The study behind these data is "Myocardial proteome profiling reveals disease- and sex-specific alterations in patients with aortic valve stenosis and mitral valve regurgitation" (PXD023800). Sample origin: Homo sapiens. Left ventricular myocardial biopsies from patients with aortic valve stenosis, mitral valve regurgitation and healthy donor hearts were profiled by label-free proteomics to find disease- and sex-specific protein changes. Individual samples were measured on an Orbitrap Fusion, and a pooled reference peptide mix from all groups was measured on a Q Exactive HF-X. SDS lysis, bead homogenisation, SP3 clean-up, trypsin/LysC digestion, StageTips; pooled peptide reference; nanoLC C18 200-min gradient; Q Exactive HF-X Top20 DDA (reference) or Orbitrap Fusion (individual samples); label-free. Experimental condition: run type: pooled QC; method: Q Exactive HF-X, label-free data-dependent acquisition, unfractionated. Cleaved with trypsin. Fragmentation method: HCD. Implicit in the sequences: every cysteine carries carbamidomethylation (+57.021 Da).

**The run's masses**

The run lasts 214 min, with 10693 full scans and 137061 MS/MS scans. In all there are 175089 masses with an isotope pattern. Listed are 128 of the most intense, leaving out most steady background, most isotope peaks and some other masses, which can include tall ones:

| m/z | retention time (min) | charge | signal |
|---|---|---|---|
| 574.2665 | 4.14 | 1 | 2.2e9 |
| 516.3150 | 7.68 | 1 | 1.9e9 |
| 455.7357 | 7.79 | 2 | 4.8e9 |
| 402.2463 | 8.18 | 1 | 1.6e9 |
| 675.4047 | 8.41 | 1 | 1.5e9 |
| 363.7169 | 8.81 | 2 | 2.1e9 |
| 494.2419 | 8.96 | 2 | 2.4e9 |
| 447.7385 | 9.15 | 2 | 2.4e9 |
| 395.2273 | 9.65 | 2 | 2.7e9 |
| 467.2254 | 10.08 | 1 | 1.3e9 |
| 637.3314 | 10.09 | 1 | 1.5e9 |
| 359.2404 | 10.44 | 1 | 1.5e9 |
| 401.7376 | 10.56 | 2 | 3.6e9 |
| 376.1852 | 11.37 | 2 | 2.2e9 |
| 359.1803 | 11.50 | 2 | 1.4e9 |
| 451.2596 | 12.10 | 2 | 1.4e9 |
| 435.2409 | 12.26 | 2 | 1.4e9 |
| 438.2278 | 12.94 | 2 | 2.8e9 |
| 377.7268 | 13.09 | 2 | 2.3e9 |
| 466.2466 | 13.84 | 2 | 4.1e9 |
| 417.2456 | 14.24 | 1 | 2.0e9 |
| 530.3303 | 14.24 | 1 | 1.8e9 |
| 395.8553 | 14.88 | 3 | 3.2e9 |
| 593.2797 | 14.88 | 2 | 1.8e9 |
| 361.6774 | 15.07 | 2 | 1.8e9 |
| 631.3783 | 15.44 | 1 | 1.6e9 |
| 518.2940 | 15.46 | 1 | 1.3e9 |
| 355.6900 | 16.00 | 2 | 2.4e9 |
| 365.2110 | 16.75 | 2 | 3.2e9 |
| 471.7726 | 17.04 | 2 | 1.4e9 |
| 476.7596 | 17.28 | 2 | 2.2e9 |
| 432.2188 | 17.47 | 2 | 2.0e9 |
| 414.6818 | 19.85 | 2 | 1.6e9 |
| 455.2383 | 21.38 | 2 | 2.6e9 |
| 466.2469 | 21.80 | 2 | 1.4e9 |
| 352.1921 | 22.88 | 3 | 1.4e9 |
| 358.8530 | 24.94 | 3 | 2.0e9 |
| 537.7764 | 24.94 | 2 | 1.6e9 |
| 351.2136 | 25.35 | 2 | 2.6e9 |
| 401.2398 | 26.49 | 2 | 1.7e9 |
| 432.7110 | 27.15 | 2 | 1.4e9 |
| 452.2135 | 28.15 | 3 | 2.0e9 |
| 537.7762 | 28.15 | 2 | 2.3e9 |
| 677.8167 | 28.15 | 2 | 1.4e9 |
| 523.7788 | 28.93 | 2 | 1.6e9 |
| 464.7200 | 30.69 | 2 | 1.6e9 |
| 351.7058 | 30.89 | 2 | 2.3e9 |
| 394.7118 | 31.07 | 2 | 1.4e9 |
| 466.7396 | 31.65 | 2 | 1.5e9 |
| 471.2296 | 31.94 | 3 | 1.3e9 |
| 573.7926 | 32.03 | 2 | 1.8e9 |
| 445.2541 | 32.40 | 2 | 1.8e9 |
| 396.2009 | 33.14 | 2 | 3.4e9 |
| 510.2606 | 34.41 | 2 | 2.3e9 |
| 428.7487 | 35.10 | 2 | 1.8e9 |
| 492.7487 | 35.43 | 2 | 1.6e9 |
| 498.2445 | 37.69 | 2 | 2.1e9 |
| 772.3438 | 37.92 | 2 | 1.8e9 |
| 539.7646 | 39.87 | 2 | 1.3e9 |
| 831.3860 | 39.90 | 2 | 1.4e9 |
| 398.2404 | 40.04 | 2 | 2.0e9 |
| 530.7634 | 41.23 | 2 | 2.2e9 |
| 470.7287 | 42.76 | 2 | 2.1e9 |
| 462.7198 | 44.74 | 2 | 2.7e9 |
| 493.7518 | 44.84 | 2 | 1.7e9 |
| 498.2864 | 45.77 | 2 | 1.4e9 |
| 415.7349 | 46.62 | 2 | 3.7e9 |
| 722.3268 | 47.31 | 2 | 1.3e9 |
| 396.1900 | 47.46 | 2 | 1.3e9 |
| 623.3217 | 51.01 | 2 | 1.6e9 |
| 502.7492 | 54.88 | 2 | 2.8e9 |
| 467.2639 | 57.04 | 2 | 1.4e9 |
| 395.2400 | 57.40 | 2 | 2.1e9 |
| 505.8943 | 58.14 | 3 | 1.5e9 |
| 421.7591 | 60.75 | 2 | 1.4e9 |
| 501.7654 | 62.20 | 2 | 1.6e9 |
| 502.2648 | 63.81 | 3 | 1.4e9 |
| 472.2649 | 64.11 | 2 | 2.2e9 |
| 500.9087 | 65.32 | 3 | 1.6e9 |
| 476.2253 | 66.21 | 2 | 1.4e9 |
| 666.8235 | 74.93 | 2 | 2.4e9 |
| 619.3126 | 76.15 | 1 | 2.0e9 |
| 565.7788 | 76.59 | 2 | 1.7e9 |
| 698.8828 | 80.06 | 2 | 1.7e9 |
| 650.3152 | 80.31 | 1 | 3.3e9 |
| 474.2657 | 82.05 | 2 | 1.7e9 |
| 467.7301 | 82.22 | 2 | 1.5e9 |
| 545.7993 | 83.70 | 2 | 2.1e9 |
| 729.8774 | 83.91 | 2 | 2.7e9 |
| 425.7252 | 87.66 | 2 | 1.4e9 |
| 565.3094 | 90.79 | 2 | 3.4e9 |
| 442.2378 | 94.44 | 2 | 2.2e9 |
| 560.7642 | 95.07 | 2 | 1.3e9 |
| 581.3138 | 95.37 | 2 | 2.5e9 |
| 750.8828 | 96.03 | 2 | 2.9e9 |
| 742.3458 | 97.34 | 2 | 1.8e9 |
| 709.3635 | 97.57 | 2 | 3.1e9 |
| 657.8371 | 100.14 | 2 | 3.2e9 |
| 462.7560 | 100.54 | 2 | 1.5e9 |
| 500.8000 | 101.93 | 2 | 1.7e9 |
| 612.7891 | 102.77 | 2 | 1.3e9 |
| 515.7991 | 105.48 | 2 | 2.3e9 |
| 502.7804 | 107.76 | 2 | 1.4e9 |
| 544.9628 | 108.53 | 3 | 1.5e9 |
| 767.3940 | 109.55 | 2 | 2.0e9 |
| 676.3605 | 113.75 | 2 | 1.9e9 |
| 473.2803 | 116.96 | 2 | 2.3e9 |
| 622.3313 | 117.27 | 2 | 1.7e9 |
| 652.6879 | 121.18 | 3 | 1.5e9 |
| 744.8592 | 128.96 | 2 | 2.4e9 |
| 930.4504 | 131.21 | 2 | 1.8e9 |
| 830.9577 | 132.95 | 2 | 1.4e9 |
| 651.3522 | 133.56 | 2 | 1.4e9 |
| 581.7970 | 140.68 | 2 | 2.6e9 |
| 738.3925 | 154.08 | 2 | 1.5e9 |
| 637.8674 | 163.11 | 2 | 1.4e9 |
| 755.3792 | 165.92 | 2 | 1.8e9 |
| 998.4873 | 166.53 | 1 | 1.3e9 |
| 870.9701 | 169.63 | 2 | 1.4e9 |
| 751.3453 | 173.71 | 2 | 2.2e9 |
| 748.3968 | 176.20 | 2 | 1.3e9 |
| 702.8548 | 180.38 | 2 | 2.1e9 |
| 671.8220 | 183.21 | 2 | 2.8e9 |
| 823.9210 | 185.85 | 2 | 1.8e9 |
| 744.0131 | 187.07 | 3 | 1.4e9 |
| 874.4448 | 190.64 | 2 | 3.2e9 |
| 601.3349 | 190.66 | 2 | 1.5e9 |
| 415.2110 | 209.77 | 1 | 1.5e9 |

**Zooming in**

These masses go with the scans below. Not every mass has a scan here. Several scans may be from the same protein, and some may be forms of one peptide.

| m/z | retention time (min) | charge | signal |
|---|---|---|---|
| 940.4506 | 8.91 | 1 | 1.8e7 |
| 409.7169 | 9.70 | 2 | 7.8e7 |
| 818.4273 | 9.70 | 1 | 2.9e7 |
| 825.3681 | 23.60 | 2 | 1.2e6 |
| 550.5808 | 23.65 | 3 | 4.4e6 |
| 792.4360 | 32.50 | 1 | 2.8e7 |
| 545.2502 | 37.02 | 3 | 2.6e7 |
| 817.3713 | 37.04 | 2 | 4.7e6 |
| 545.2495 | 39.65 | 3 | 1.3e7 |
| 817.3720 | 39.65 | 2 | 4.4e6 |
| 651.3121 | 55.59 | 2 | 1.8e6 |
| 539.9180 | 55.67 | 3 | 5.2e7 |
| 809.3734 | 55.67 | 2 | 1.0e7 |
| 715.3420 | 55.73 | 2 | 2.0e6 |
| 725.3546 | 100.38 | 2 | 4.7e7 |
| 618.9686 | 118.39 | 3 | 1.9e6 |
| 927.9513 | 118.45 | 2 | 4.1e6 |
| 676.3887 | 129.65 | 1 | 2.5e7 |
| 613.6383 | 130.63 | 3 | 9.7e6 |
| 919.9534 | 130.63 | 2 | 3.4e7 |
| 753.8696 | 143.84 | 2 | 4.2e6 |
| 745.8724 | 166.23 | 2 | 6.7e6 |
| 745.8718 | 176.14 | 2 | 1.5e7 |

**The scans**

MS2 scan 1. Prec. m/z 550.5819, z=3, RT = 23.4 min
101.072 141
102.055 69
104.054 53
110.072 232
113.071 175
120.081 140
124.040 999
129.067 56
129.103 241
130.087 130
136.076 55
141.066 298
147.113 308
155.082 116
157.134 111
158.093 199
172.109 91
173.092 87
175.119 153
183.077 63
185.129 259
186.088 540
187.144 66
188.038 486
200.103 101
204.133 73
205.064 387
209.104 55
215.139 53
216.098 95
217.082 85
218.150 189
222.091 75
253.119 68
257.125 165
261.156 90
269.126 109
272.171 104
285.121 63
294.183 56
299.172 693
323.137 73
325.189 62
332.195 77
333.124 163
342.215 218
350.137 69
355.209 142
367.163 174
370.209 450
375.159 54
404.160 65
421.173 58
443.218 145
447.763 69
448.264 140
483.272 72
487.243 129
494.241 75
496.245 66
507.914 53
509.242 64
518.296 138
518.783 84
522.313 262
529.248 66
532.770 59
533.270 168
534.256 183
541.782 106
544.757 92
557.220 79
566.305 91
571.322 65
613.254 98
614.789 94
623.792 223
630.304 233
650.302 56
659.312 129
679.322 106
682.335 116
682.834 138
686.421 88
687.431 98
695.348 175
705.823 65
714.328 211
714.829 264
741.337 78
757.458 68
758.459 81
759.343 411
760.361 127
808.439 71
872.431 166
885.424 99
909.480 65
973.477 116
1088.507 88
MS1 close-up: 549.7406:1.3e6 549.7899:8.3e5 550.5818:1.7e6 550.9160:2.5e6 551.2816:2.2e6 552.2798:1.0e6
Proposed peptide: GM(ox)QAGTDTLEM(ox)QHAK
Match confidence: 0.99
Alternative assignments: none in contention
Marked peaks: 101.072: imm. Q | 102.055: imm. E | 104.054: imm. M | 110.072: imm. H | 129.103: y1-H2O | 130.087: y1-NH3 | 141.066: b2-CH4SO | 147.113: y1 | 205.064: b2 | 218.150: y2 | 257.125: int QAG | 269.126: b3-CH4SO | 333.124: b3 | 355.209: y3 | 404.160: b4 | 483.272: y4 | 487.243: y8²⁺ | 529.248: precursor-CH4SO³⁺ | 544.757: y9²⁺ | 566.305: y5-CH4SO | 613.254: b7-CH4SO | 614.789: y11-H2O²⁺ | 623.792: y11²⁺ | 630.304: y5 | 650.302: y12-H2O²⁺ | 659.312: y12²⁺ | 695.348: y6-CH4SO | 714.328: y13-H2O²⁺ | 714.829: y13-NH3²⁺ | 741.337: y6-H2O | 759.343: y6 | 872.431: y7 | 909.480: y8-CH4SO | 973.477: y8 | 1088.507: y9
Likely co-fragmented peptide: M(ox)GHAGAIIAGGK (2+), giving 204.133: y2 | 261.156: y3 | 332.195: y4 | 686.421: y8 | 757.458: y9

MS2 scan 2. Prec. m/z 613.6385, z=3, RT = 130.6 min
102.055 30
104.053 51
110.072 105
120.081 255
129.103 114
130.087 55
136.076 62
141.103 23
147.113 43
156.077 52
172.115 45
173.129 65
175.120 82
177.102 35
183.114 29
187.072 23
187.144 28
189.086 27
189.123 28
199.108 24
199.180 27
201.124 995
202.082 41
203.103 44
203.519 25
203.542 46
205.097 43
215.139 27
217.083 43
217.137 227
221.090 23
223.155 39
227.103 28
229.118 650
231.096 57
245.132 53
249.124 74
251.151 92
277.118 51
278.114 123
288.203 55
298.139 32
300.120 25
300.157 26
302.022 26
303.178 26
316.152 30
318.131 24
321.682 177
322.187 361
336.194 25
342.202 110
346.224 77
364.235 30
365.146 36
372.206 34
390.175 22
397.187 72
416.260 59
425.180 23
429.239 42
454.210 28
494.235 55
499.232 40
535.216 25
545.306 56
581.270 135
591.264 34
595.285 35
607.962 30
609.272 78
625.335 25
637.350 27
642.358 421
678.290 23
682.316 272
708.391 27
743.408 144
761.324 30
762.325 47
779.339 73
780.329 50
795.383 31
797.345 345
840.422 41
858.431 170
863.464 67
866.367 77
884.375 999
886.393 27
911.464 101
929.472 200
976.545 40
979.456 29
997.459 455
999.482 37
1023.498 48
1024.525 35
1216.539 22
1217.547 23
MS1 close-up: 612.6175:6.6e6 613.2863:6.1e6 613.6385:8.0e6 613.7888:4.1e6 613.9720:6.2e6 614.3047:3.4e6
Proposed peptide: MLSNYSTIADTPEIQR
Match confidence: 0.99
Alternative assignments: none in contention
Marked peaks: 102.055: imm. E | 104.053: imm. M | 136.076: imm. Y | 175.120: y1 | 217.137: a2 | 245.132: b2 | 300.157: int IAD | 303.178: y2 | 321.682: y5²⁺ | 365.146: int SNY | 372.206: y6²⁺ | 416.260: y3 | 545.306: y4 | 591.264: b5-H2O | 607.962: precursor-NH3³⁺ | 609.272: b5 | 625.335: y5-NH3 | 642.358: y5 | 678.290: b6-H2O | 743.408: y6 | 779.339: b7-H2O | 780.329: b7-NH3 | 797.345: b7 | 840.422: y7-H2O | 858.431: y7 | 911.464: y8-H2O | 929.472: y8

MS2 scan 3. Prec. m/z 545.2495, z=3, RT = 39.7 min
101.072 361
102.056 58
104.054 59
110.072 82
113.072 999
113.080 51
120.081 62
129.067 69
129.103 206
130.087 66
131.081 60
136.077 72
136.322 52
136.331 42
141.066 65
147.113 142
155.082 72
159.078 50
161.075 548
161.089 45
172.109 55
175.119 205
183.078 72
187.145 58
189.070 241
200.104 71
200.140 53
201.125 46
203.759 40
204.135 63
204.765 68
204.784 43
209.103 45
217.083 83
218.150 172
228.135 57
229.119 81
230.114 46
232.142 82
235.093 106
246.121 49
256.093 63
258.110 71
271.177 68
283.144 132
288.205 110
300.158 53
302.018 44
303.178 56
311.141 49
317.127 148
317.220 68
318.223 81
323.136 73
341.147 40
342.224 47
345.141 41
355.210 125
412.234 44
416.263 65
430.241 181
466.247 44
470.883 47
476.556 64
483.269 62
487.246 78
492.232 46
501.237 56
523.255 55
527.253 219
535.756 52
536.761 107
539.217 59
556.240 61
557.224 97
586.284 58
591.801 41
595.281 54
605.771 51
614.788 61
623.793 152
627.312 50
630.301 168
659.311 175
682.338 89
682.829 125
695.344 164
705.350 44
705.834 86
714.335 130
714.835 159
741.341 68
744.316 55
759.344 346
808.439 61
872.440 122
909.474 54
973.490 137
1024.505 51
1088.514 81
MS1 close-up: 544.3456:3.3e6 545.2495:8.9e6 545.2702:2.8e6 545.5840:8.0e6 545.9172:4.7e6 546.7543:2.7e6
Compared with scan 1, this peptide measures about 16.00 Da lighter. Shared peaks include scan 1's y5, y6, y7, y8, y8²⁺, y9, y11²⁺ and y12²⁺. Shifted by that mass: that scan's b2 to 189.070, b3 to 317.127.
Proposed peptide: GMQAGTDTLEM(ox)QHAK
Match confidence: 0.99
Alternative assignments: none in contention
Marked peaks: 101.072: imm. Q | 102.056: imm. E | 104.054: imm. M | 110.072: imm. H | 129.103: y1-H2O | 130.087: y1-NH3 | 147.113: y1 | 161.075: a2 | 189.070: b2 | 200.140: y2-H2O | 201.125: y2-NH3 | 218.150: y2 | 230.114: int AGT | 317.127: b3 | 345.141: int AGTD | 355.210: y3 | 466.247: y4-NH3 | 483.269: y4 | 487.246: y8²⁺ | 535.756: y9-H2O²⁺ | 586.284: y10-H2O²⁺ | 595.281: y10²⁺ | 614.788: y11-H2O²⁺ | 623.793: y11²⁺ | 627.312: y12-CH4SO²⁺ | 630.301: y5 | 659.311: y12²⁺ | 695.344: y6-CH4SO | 714.335: y13-H2O²⁺ | 714.835: y13-NH3²⁺ | 741.341: y6-H2O | 744.316: b14²⁺ | 759.344: y6 | 808.439: y7-CH4SO | 872.440: y7 | 973.490: y8 | 1024.505: y9-CH4SO | 1088.514: y9

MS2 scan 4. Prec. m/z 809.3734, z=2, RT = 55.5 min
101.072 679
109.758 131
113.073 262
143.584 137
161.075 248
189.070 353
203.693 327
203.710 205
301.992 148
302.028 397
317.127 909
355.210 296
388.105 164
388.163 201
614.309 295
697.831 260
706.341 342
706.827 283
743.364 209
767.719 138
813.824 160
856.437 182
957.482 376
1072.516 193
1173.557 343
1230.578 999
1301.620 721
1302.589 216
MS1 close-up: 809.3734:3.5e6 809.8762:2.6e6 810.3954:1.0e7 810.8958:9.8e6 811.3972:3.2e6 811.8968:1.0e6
Relative to scan 3, this peptide measures about 15.99 Da lighter. The peaks in common include that scan's b2, b3 and y3. Moved by the same mass: that scan's y5 to 614.309, y7 to 856.437, y8 to 957.482, y9 to 1072.516.
Proposed peptide: GMQAGTDTLEMQHAK
Match confidence: 0.99
Alternative assignments: none in contention
Marked peaks: 101.072: imm. Q | 161.075: a2 | 189.070: b2 | 317.127: b3 | 355.210: y3 | 388.163: b4 | 614.309: y5 | 706.341: y13-H2O²⁺ | 706.827: y13-NH3²⁺ | 856.437: y7 | 957.482: y8 | 1072.516: y9 | 1173.557: y10 | 1230.578: y11 | 1301.620: y12

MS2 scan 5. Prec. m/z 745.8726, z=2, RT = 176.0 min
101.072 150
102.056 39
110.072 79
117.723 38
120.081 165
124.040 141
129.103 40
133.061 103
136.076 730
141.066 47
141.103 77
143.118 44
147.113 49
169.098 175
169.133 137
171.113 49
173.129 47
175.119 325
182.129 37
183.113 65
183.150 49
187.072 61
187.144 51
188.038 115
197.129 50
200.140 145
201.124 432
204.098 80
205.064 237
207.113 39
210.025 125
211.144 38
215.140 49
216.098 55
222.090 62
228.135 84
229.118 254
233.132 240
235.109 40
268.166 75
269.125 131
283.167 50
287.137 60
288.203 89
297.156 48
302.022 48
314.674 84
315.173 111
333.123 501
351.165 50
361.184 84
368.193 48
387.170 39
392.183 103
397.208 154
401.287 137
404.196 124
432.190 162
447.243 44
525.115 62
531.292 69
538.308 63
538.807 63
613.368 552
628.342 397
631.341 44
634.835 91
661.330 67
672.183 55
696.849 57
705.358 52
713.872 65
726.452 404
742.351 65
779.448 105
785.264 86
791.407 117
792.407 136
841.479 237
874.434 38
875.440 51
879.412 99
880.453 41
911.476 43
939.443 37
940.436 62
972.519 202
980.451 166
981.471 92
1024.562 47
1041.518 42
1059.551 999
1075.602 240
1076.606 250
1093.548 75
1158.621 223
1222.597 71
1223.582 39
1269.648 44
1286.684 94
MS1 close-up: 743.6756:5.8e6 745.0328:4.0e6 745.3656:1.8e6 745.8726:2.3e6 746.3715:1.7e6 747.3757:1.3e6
Proposed peptide: GM(ox)QVSMDIPDILR
Match confidence: 0.99
Alternative assignments: none in contention
Marked peaks: 101.072: imm. Q | 141.066: b2-CH4SO | 175.119: y1 | 205.064: b2 | 269.125: b3-CH4SO | 288.203: y2 | 333.123: b3 | 368.193: b4-CH4SO | 401.287: y3 | 404.196: a4 | 432.190: b4 | 613.368: y5 | 634.835: y11-H2O²⁺ | 713.872: precursor-CH4SO²⁺ | 726.452: y6 | 841.479: y7 | 972.519: y8 | 1059.551: y9 | 1158.621: y10 | 1269.648: y11-NH3 | 1286.684: y11

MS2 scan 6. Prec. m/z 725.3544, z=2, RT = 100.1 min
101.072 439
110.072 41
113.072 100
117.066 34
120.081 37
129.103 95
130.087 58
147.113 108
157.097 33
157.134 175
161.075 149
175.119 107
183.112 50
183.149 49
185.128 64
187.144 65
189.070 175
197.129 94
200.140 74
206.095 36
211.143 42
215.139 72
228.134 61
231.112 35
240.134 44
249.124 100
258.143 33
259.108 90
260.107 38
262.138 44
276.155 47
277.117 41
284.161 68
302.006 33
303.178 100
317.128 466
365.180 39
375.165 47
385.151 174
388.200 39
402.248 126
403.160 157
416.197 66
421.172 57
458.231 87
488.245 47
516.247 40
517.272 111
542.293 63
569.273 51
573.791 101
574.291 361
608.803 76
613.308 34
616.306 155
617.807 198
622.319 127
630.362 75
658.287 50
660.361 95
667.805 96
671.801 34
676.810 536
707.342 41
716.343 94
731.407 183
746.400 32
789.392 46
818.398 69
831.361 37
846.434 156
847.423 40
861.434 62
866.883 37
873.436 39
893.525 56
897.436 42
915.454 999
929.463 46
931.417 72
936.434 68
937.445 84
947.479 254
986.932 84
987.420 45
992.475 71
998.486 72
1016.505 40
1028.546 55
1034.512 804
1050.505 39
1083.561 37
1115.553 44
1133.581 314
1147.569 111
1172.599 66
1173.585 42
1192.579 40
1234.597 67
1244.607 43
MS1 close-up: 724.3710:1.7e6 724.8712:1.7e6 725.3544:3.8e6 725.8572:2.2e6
Proposed peptide: GMQVSTDTLDVQR
Match confidence: 0.99
Alternative assignments: none in contention
Marked peaks: 101.072: imm. Q | 161.075: a2 | 175.119: y1 | 189.070: b2 | 303.178: y2 | 317.128: b3 | 388.200: a4 | 402.248: y3 | 416.197: b4 | 517.272: y4 | 622.319: y11-H2O²⁺ | 630.362: y5 | 716.343: precursor-H2O²⁺ | 731.407: y6 | 846.434: y7 | 929.463: y8-H2O | 947.479: y8 | 1016.505: y9-H2O | 1034.512: y9 | 1133.581: y10 | 1244.607: y11-NH3

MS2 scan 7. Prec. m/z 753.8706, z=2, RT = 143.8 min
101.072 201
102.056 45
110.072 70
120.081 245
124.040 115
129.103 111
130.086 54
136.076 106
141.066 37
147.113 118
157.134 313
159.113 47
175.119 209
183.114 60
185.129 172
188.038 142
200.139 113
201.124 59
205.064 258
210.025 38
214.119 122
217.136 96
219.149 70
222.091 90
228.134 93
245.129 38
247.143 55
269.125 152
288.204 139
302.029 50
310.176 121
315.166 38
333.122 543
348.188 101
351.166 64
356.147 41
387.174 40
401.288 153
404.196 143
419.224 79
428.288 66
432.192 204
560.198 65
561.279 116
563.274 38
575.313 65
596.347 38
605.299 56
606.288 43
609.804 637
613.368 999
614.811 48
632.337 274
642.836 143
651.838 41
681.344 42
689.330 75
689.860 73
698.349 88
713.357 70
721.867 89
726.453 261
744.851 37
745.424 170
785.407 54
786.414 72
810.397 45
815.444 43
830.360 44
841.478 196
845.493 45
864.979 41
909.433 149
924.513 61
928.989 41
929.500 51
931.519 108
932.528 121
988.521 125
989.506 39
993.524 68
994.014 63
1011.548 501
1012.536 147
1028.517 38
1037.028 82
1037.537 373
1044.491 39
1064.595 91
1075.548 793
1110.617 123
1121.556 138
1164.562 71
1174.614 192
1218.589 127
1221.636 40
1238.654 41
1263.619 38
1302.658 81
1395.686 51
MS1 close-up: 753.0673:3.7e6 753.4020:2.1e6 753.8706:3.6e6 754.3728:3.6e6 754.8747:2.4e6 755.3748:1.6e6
Against scan 5, this peptide measures about 16.00 Da heavier. Recurring here: scan 5's b3, b4, y1, y2, y3, y5, y6 and y7. Shifted by that mass: that scan's y8 to 988.521, y9 to 1075.548, y10 to 1174.614.
Proposed peptide: GM(ox)QVSM(ox)DIPDILR
Match confidence: 0.99
Alternative assignments: none in contention
Marked peaks: 101.072: imm. Q | 141.066: b2-CH4SO | 175.119: y1 | 205.064: b2 | 269.125: b3-CH4SO | 288.204: y2 | 315.166: int QVS | 333.122: b3 | 401.288: y3 | 404.196: a4 | 432.192: b4 | 596.347: y5-NH3 | 613.368: y5 | 642.836: y11-H2O²⁺ | 651.838: y11²⁺ | 721.867: precursor-CH4SO²⁺ | 726.453: y6 | 841.478: y7 | 924.513: y8-CH4SO | 988.521: y8 | 1011.548: y9-CH4SO | 1075.548: y9 | 1110.617: y10-CH4SO | 1174.614: y10

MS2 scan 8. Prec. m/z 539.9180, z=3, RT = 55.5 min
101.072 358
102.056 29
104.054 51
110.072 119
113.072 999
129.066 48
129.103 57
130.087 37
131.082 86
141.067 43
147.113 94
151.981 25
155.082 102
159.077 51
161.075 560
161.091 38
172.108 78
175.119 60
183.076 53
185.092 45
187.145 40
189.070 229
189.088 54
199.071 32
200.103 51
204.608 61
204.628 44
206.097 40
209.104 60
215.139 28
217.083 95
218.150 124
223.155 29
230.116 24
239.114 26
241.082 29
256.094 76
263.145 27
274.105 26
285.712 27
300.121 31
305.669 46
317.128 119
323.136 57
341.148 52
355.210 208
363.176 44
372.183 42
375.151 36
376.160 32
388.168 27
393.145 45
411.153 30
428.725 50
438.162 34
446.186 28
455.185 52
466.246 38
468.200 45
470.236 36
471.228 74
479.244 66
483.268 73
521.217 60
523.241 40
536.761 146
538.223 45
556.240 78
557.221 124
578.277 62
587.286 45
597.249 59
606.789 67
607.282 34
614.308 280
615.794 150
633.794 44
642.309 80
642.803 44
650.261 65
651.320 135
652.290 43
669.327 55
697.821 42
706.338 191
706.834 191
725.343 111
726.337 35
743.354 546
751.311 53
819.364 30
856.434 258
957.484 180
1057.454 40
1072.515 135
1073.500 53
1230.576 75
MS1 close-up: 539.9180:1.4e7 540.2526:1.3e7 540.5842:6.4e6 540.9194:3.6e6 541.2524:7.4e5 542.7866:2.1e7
Same neutral mass as scan 4, in a different charge state and at about the same time. Shared peaks include scan 4's b3, b4, y3, y5, y7, y8, y9 and y11.
Proposed peptide: GMQAGTDTLEMQHAK
Match confidence: 0.99
Alternative assignments: none in contention
Marked peaks: 101.072: imm. Q | 102.056: imm. E | 104.054: imm. M | 110.072: imm. H | 129.066: int AG | 129.103: y1-H2O | 130.087: y1-NH3 | 131.082: int GT-CO | 141.067: int GT-H2O | 147.113: y1 | 159.077: int GT | 161.075: a2 | 172.108: int QA-CO | 187.145: int TL-CO | 189.070: b2 | 189.088: int TD-CO | 199.071: int TD-H2O | 200.103: int QA | 209.104: int HA | 215.139: int TL | 217.083: int TD | 218.150: y2 | 230.116: int AGT | 256.094: int GTD-H2O | 274.105: int GTD | 317.128: b3 | 355.210: y3 | 363.176: y6-H2O²⁺ | 372.183: y6²⁺ | 375.151: int GTDT | 388.168: b4 | 428.725: y7²⁺ | 466.246: y4-NH3 | 470.236: y8-H2O²⁺ | 479.244: y8²⁺ | 483.268: y4 | 536.761: y9²⁺ | 578.277: y10-H2O²⁺ | 587.286: y10²⁺ | 606.789: y11-H2O²⁺ | 607.282: y11-NH3²⁺ | 614.308: y5 | 615.794: y11²⁺ | 642.309: y12-H2O²⁺ | 642.803: y12-NH3²⁺ | 651.320: y12²⁺ | 706.338: y13-H2O²⁺ | 706.834: y13-NH3²⁺ | 725.343: y6-H2O | 726.337: y6-NH3 | 743.354: y6 | 856.434: y7 | 957.484: y8 | 1072.515: y9 | 1230.576: y11

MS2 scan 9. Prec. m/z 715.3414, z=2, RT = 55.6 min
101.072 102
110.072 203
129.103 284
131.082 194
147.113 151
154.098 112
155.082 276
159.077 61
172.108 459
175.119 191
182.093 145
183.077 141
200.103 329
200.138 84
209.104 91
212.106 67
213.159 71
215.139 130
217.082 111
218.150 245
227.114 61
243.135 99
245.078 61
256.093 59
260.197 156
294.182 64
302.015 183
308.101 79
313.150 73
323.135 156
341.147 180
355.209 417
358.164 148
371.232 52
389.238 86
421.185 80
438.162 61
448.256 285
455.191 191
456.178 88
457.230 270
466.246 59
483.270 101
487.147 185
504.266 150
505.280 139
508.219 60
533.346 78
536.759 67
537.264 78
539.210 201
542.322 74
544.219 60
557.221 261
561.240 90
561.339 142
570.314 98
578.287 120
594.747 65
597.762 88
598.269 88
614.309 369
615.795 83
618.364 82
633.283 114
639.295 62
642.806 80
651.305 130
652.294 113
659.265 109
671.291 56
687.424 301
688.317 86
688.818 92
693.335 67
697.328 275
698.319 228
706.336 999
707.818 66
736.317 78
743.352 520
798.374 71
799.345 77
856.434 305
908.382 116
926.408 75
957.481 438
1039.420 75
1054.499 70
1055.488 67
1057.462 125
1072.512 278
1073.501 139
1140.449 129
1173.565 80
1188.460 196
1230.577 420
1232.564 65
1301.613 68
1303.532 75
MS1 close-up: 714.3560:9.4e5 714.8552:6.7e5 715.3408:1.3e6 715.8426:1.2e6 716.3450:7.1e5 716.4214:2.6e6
Compared with scan 8, this peptide measures about 188.06 Da lighter. The peaks in common include that scan's y6, y7, y8, y9, y9²⁺, y11, y11²⁺ and y12²⁺. Shifted by that mass: that scan's b4 to 200.103 (b2 here).
Proposed peptide: QAGTDTLEMQHAK
Match confidence: 0.99
Alternative assignments: none in contention
Marked peaks: 101.072: a1 | 110.072: imm. H | 129.103: y1-H2O | 131.082: int GT-CO | 147.113: y1 | 159.077: int GT | 172.108: a2 | 182.093: b2-H2O | 183.077: b2-NH3 | 200.103: b2 | 200.138: y2-H2O | 209.104: int HA | 215.139: int TL | 217.082: int TD | 218.150: y2 | 243.135: int LE | 341.147: b4-NH3 | 355.209: y3 | 455.191: b5-H2O | 456.178: b5-NH3 | 466.246: y4-NH3 | 483.270: y4 | 536.759: y9²⁺ | 537.264: y9²⁺ M+1 | 557.221: b6-NH3 | 597.762: b11-H2O²⁺ | 598.269: b11-H2O²⁺ M+1 | 614.309: y5 | 615.795: y11²⁺ | 633.283: b12-H2O²⁺ | 642.806: y12-NH3²⁺ | 651.305: y12²⁺ | 706.336: precursor-H2O²⁺ | 743.352: y6 | 799.345: b8-NH3 | 856.434: y7 | 957.481: y8 | 1054.499: y9-H2O | 1055.488: y9-NH3 | 1057.462: b10-H2O | 1072.512: y9 | 1173.565: y10 | 1230.577: y11 | 1301.613: y12

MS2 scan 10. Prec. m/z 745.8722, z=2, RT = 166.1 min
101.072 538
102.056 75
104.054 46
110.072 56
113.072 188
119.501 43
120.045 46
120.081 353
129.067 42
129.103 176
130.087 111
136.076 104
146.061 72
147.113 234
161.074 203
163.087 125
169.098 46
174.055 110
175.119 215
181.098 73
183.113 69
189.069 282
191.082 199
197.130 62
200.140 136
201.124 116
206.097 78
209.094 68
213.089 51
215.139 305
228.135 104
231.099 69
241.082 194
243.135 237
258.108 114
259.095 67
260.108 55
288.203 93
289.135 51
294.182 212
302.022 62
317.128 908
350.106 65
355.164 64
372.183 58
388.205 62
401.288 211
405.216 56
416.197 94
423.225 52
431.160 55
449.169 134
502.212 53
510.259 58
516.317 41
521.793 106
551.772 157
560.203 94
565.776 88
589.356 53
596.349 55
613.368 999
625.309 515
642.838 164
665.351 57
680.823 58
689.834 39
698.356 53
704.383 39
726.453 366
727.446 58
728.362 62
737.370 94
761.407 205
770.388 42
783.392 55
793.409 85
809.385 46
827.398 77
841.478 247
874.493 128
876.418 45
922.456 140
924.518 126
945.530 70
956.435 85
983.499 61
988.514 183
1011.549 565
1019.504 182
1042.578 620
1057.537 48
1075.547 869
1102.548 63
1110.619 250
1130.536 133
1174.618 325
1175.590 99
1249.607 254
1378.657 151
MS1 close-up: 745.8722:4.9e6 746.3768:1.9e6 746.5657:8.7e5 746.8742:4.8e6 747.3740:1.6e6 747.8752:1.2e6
The same precursor as scan 5, but 10 min earlier. A modification may sit on another residue here, which would move the fragments between the two sites. Recurring here: that scan's y1, y2, y3, y5, y6 and y7.
Proposed peptide: GMQVSM(ox)DIPDILR
Match confidence: 0.99
Alternative assignments: none in contention
Marked peaks: 101.072: imm. Q | 104.054: imm. M | 161.074: a2 | 175.119: y1 | 189.069: b2 | 288.203: y2 | 289.135: a3 | 317.128: b3 | 388.205: a4 | 401.288: y3 | 416.197: b4 | 449.169: int VSM(ox)D | 516.317: y4 | 613.368: y5 | 642.838: y11-H2O²⁺ | 726.453: y6 | 841.478: y7 | 924.518: y8-CH4SO | 988.514: y8 | 1011.549: y9-CH4SO | 1057.537: y9-H2O | 1075.547: y9 | 1110.619: y10-CH4SO | 1174.618: y10

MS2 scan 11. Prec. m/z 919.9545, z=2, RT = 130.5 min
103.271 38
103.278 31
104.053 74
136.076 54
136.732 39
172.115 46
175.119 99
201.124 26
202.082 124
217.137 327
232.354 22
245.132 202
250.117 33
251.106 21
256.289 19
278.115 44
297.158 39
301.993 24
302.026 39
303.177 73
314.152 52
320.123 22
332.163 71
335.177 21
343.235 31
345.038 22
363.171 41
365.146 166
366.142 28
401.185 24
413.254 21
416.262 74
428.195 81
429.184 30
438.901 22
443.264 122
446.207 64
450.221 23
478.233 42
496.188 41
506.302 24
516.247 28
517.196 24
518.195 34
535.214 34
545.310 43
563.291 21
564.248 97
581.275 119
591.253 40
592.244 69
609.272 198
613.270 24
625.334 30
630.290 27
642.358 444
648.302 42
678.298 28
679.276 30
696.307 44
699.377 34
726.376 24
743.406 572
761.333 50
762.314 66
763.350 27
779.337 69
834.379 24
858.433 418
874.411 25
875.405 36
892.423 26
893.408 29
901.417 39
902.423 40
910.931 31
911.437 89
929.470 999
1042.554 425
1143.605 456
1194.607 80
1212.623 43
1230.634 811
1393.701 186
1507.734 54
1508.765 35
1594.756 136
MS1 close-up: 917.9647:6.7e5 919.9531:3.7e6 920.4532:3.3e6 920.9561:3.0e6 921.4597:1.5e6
Same neutral mass as scan 2, at another charge and at about the same time. Shared peaks include that scan's y1, y2, y3, y4, y5, y6, y7 and y8.
Proposed peptide: MLSNYSTIADTPEIQR
Match confidence: 0.99
Alternative assignments: none in contention
Marked peaks: 104.053: imm. M | 136.076: imm. Y | 175.119: y1 | 201.124: int LS | 202.082: int SN | 217.137: a2 | 245.132: b2 | 250.117: int NY-CO | 278.115: int NY | 303.177: y2 | 314.152: b3-H2O | 332.163: b3 | 365.146: int SNY | 416.262: y3 | 428.195: b4-H2O | 429.184: b4-NH3 | 446.207: b4 | 478.233: int LSNY | 545.310: y4 | 581.275: a5 | 591.253: b5-H2O | 592.244: b5-NH3 | 609.272: b5 | 625.334: y5-NH3 | 642.358: y5 | 678.298: b6-H2O | 679.276: b6-NH3 | 696.307: b6 | 726.376: y6-NH3 | 743.406: y6 | 779.337: b7-H2O | 858.433: y7 | 892.423: b8-H2O | 893.408: b8-NH3 | 911.437: precursor-NH3²⁺ | 929.470: y8 | 1042.554: y9 | 1143.605: y10 | 1212.623: y11-H2O | 1230.634: y11 | 1393.701: y12 | 1507.734: y13 | 1594.756: y14

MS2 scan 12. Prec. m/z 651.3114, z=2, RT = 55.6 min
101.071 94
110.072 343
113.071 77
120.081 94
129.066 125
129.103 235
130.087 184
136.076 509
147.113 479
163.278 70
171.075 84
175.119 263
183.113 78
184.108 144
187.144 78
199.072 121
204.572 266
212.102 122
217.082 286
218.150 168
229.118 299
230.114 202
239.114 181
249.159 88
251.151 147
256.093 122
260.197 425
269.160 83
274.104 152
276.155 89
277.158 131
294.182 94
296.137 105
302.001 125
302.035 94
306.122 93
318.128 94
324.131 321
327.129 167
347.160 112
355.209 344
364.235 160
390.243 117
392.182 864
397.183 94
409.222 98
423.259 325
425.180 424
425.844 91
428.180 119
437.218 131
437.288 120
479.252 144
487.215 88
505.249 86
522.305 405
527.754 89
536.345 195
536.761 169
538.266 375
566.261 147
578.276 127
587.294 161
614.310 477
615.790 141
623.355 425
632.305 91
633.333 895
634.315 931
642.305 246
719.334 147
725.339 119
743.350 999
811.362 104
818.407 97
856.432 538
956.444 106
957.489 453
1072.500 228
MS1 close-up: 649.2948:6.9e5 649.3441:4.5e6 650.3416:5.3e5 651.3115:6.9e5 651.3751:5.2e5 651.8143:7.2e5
Against scan 9, this peptide measures about 128.06 Da lighter. Shared peaks include that scan's y3, y5, y6, y7, y8, y9, y9²⁺ and y11²⁺.
Proposed peptide: AGTDTLEMQHAK
Match confidence: 0.99
Alternative assignments: none in contention
Marked peaks: 101.071: a2 | 110.072: imm. H | 129.066: b2 | 129.103: y1-H2O | 130.087: y1-NH3 | 147.113: y1 | 212.102: b3-H2O | 218.150: y2 | 230.114: b3 | 256.093: int GTD-H2O | 274.104: int GTD | 318.128: int TDT | 327.129: b4-H2O | 355.209: y3 | 428.180: b5-H2O | 479.252: y8²⁺ | 527.754: y9-H2O²⁺ | 536.761: y9²⁺ | 578.276: y10-H2O²⁺ | 614.310: y5 | 615.790: y11²⁺ | 642.305: precursor-H2O²⁺ | 725.339: y6-H2O | 743.350: y6 | 856.432: y7 | 957.489: y8 | 1072.500: y9

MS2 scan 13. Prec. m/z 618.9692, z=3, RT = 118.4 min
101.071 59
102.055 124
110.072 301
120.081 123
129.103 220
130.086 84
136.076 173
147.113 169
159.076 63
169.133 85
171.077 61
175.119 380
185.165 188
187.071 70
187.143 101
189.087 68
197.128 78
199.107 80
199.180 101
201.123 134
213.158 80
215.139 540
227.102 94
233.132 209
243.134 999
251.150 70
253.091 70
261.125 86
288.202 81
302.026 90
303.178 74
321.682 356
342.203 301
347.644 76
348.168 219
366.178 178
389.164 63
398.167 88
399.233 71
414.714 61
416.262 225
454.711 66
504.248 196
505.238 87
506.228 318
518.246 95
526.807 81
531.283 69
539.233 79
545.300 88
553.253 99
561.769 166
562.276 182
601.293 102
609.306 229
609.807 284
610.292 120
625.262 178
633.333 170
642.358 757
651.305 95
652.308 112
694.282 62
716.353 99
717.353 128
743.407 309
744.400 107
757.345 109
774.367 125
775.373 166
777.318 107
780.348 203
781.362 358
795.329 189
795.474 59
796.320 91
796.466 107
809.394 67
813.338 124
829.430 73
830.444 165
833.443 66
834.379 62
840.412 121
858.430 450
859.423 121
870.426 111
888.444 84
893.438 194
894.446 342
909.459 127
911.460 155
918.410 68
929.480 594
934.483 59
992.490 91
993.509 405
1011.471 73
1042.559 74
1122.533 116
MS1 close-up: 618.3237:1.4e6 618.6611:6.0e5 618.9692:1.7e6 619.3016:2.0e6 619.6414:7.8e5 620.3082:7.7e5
Relative to scan 11, the neutral mass is about 15.99 Da heavier. Recurring here: scan 11's y2, y3, y4, y5, y6, y7, y8 and y9. Moved by the same mass: that scan's b2 to 261.125, b5 to 625.262.
Proposed peptide: M(ox)LSNYSTIADTPEIQR
Match confidence: 0.99
Alternative assignments: none in contention
Marked peaks: 101.071: imm. Q | 102.055: imm. E | 136.076: imm. Y | 175.119: y1 | 197.128: b2-CH4SO | 233.132: a2 | 261.125: b2 | 303.178: y2 | 321.682: y5²⁺ | 399.233: y3-NH3 | 416.262: y3 | 545.300: y4 | 625.262: b5 | 642.358: y5 | 694.282: b6-H2O | 743.407: y6 | 795.329: b7-H2O | 796.320: b7-NH3 | 813.338: b7 | 840.412: y7-H2O | 858.430: y7 | 911.460: y8-H2O | 929.480: y8 | 1042.559: y9

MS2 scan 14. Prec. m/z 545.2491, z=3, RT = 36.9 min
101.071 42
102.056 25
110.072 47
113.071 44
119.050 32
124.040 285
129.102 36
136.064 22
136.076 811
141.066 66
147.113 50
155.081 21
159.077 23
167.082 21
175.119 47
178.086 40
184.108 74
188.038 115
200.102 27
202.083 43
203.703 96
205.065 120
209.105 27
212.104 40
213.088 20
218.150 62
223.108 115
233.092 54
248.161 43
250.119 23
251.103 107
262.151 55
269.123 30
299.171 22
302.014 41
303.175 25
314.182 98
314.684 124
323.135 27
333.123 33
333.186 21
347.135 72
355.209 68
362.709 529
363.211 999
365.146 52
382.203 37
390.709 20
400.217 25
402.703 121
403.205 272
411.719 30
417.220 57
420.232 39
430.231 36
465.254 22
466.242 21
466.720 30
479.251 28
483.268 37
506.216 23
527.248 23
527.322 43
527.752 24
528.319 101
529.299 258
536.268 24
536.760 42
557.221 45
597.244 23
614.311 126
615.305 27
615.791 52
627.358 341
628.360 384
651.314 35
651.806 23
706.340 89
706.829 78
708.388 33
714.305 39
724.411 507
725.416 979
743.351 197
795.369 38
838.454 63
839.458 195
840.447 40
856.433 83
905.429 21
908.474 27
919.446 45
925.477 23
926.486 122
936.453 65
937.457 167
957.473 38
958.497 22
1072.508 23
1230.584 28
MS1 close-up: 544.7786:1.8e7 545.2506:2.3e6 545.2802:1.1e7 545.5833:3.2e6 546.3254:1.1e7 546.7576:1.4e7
Same precursor as scan 3, but 3 min earlier. A modification may sit on another residue here, which would move the fragments between the two sites. Recurring here: scan 3's y1, y2, y3 and y4.
Proposed peptide: GM(ox)QAGTDTLEMQHAK
Match confidence: 0.90
Alternative assignments: none in contention
Marked peaks: 101.071: imm. Q | 102.056: imm. E | 110.072: imm. H | 129.102: y1-H2O | 141.066: b2-CH4SO | 147.113: y1 | 205.065: b2 | 218.150: y2 | 269.123: b3-CH4SO | 333.123: b3 | 355.209: y3 | 465.254: y4-H2O | 466.242: y4-NH3 | 479.251: y8²⁺ | 483.268: y4 | 527.752: y9-H2O²⁺ | 536.760: y9²⁺ | 614.311: y5 | 615.791: y11²⁺ | 651.314: y12²⁺ | 706.340: y13-H2O²⁺ | 706.829: y13-NH3²⁺ | 714.305: b8-CH4SO | 743.351: y6 | 856.433: y7 | 957.473: y8 | 1072.508: y9 | 1230.584: y11

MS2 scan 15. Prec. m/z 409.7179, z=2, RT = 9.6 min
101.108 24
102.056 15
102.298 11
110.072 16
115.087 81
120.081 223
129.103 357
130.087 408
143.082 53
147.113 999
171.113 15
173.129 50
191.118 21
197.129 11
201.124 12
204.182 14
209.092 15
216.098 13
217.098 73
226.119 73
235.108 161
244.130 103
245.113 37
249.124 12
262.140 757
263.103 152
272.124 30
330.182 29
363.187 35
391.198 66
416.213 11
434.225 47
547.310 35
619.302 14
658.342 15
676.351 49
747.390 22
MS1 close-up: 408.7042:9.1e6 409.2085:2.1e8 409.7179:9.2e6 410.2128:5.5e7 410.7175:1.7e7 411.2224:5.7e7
Proposed peptide: AAEIASEK
Match confidence: 0.99
Alternative assignments: none in contention
Marked peaks: 101.108: imm. K | 102.056: imm. E | 115.087: a2 | 129.103: y1-H2O | 130.087: y1-NH3 | 143.082: b2 | 147.113: y1 | 244.130: a3 | 272.124: b3 | 363.187: y3 | 416.213: y4-H2O | 434.225: y4 | 547.310: y5 | 658.342: y6-H2O | 676.351: y6 | 747.390: y7

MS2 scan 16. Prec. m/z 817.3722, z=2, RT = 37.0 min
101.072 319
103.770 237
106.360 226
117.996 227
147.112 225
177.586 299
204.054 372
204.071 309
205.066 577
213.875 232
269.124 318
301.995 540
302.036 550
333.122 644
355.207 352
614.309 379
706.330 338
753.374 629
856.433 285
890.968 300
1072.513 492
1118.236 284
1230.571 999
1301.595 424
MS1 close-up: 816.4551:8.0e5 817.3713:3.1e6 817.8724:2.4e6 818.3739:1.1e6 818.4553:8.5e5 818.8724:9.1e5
The same neutral mass as scan 14, at another charge and at about the same time. The peaks in common include that scan's b2, b3, y1, y3, y5, y7, y9 and y11.
Proposed peptide: GM(ox)QAGTDTLEMQHAK
Match confidence: 0.99
Alternative assignments: none in contention
Marked peaks: 101.072: imm. Q | 147.112: y1 | 205.066: b2 | 269.124: b3-CH4SO | 333.122: b3 | 355.207: y3 | 614.309: y5 | 706.330: y13-H2O²⁺ | 856.433: y7 | 1072.513: y9 | 1230.571: y11 | 1301.595: y12

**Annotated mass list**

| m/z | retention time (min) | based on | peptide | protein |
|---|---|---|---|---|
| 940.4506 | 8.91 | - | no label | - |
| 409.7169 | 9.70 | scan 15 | AAEIASEK | NEBL |
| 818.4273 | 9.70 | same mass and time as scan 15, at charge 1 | AAEIASEK | NEBL |
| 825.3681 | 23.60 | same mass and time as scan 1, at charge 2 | GM(ox)QAGTDTLEM(ox)QHAK | NEBL |
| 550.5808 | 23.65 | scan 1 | GM(ox)QAGTDTLEM(ox)QHAK | NEBL |
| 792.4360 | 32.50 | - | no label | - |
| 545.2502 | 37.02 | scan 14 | GM(ox)QAGTDTLEMQHAK | NEBL |
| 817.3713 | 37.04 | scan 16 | GM(ox)QAGTDTLEMQHAK | NEBL |
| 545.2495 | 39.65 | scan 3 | GMQAGTDTLEM(ox)QHAK | NEBL |
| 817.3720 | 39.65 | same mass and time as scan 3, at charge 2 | GMQAGTDTLEM(ox)QHAK | NEBL |
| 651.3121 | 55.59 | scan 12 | AGTDTLEMQHAK | NEBL |
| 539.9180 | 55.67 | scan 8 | GMQAGTDTLEMQHAK | NEBL |
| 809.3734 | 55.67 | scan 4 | GMQAGTDTLEMQHAK | NEBL |
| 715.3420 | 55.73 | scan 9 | QAGTDTLEMQHAK | NEBL |
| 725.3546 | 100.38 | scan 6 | GMQVSTDTLDVQR | NEBL |
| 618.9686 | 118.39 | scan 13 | M(ox)LSNYSTIADTPEIQR | NEBL |
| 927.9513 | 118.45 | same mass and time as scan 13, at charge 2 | M(ox)LSNYSTIADTPEIQR | NEBL |
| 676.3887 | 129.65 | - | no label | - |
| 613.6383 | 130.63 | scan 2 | MLSNYSTIADTPEIQR | NEBL |
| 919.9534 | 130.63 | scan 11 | MLSNYSTIADTPEIQR | NEBL |
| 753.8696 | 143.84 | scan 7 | GM(ox)QVSM(ox)DIPDILR | NEBL |
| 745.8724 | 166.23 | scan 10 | GMQVSM(ox)DIPDILR | NEBL |
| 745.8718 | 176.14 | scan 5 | GM(ox)QVSMDIPDILR | NEBL |

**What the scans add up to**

- Scans 1, 2, 3, 4, 5, 6, 7, 8, 9, 10, 11, 12, 13, 14, 15 and 16: 7 peptides of Nebulette (NEBL, O76041). These scans cover residues 461-475, 477-484, 498-510, 535-547 and 567-582 of its 1014 residues.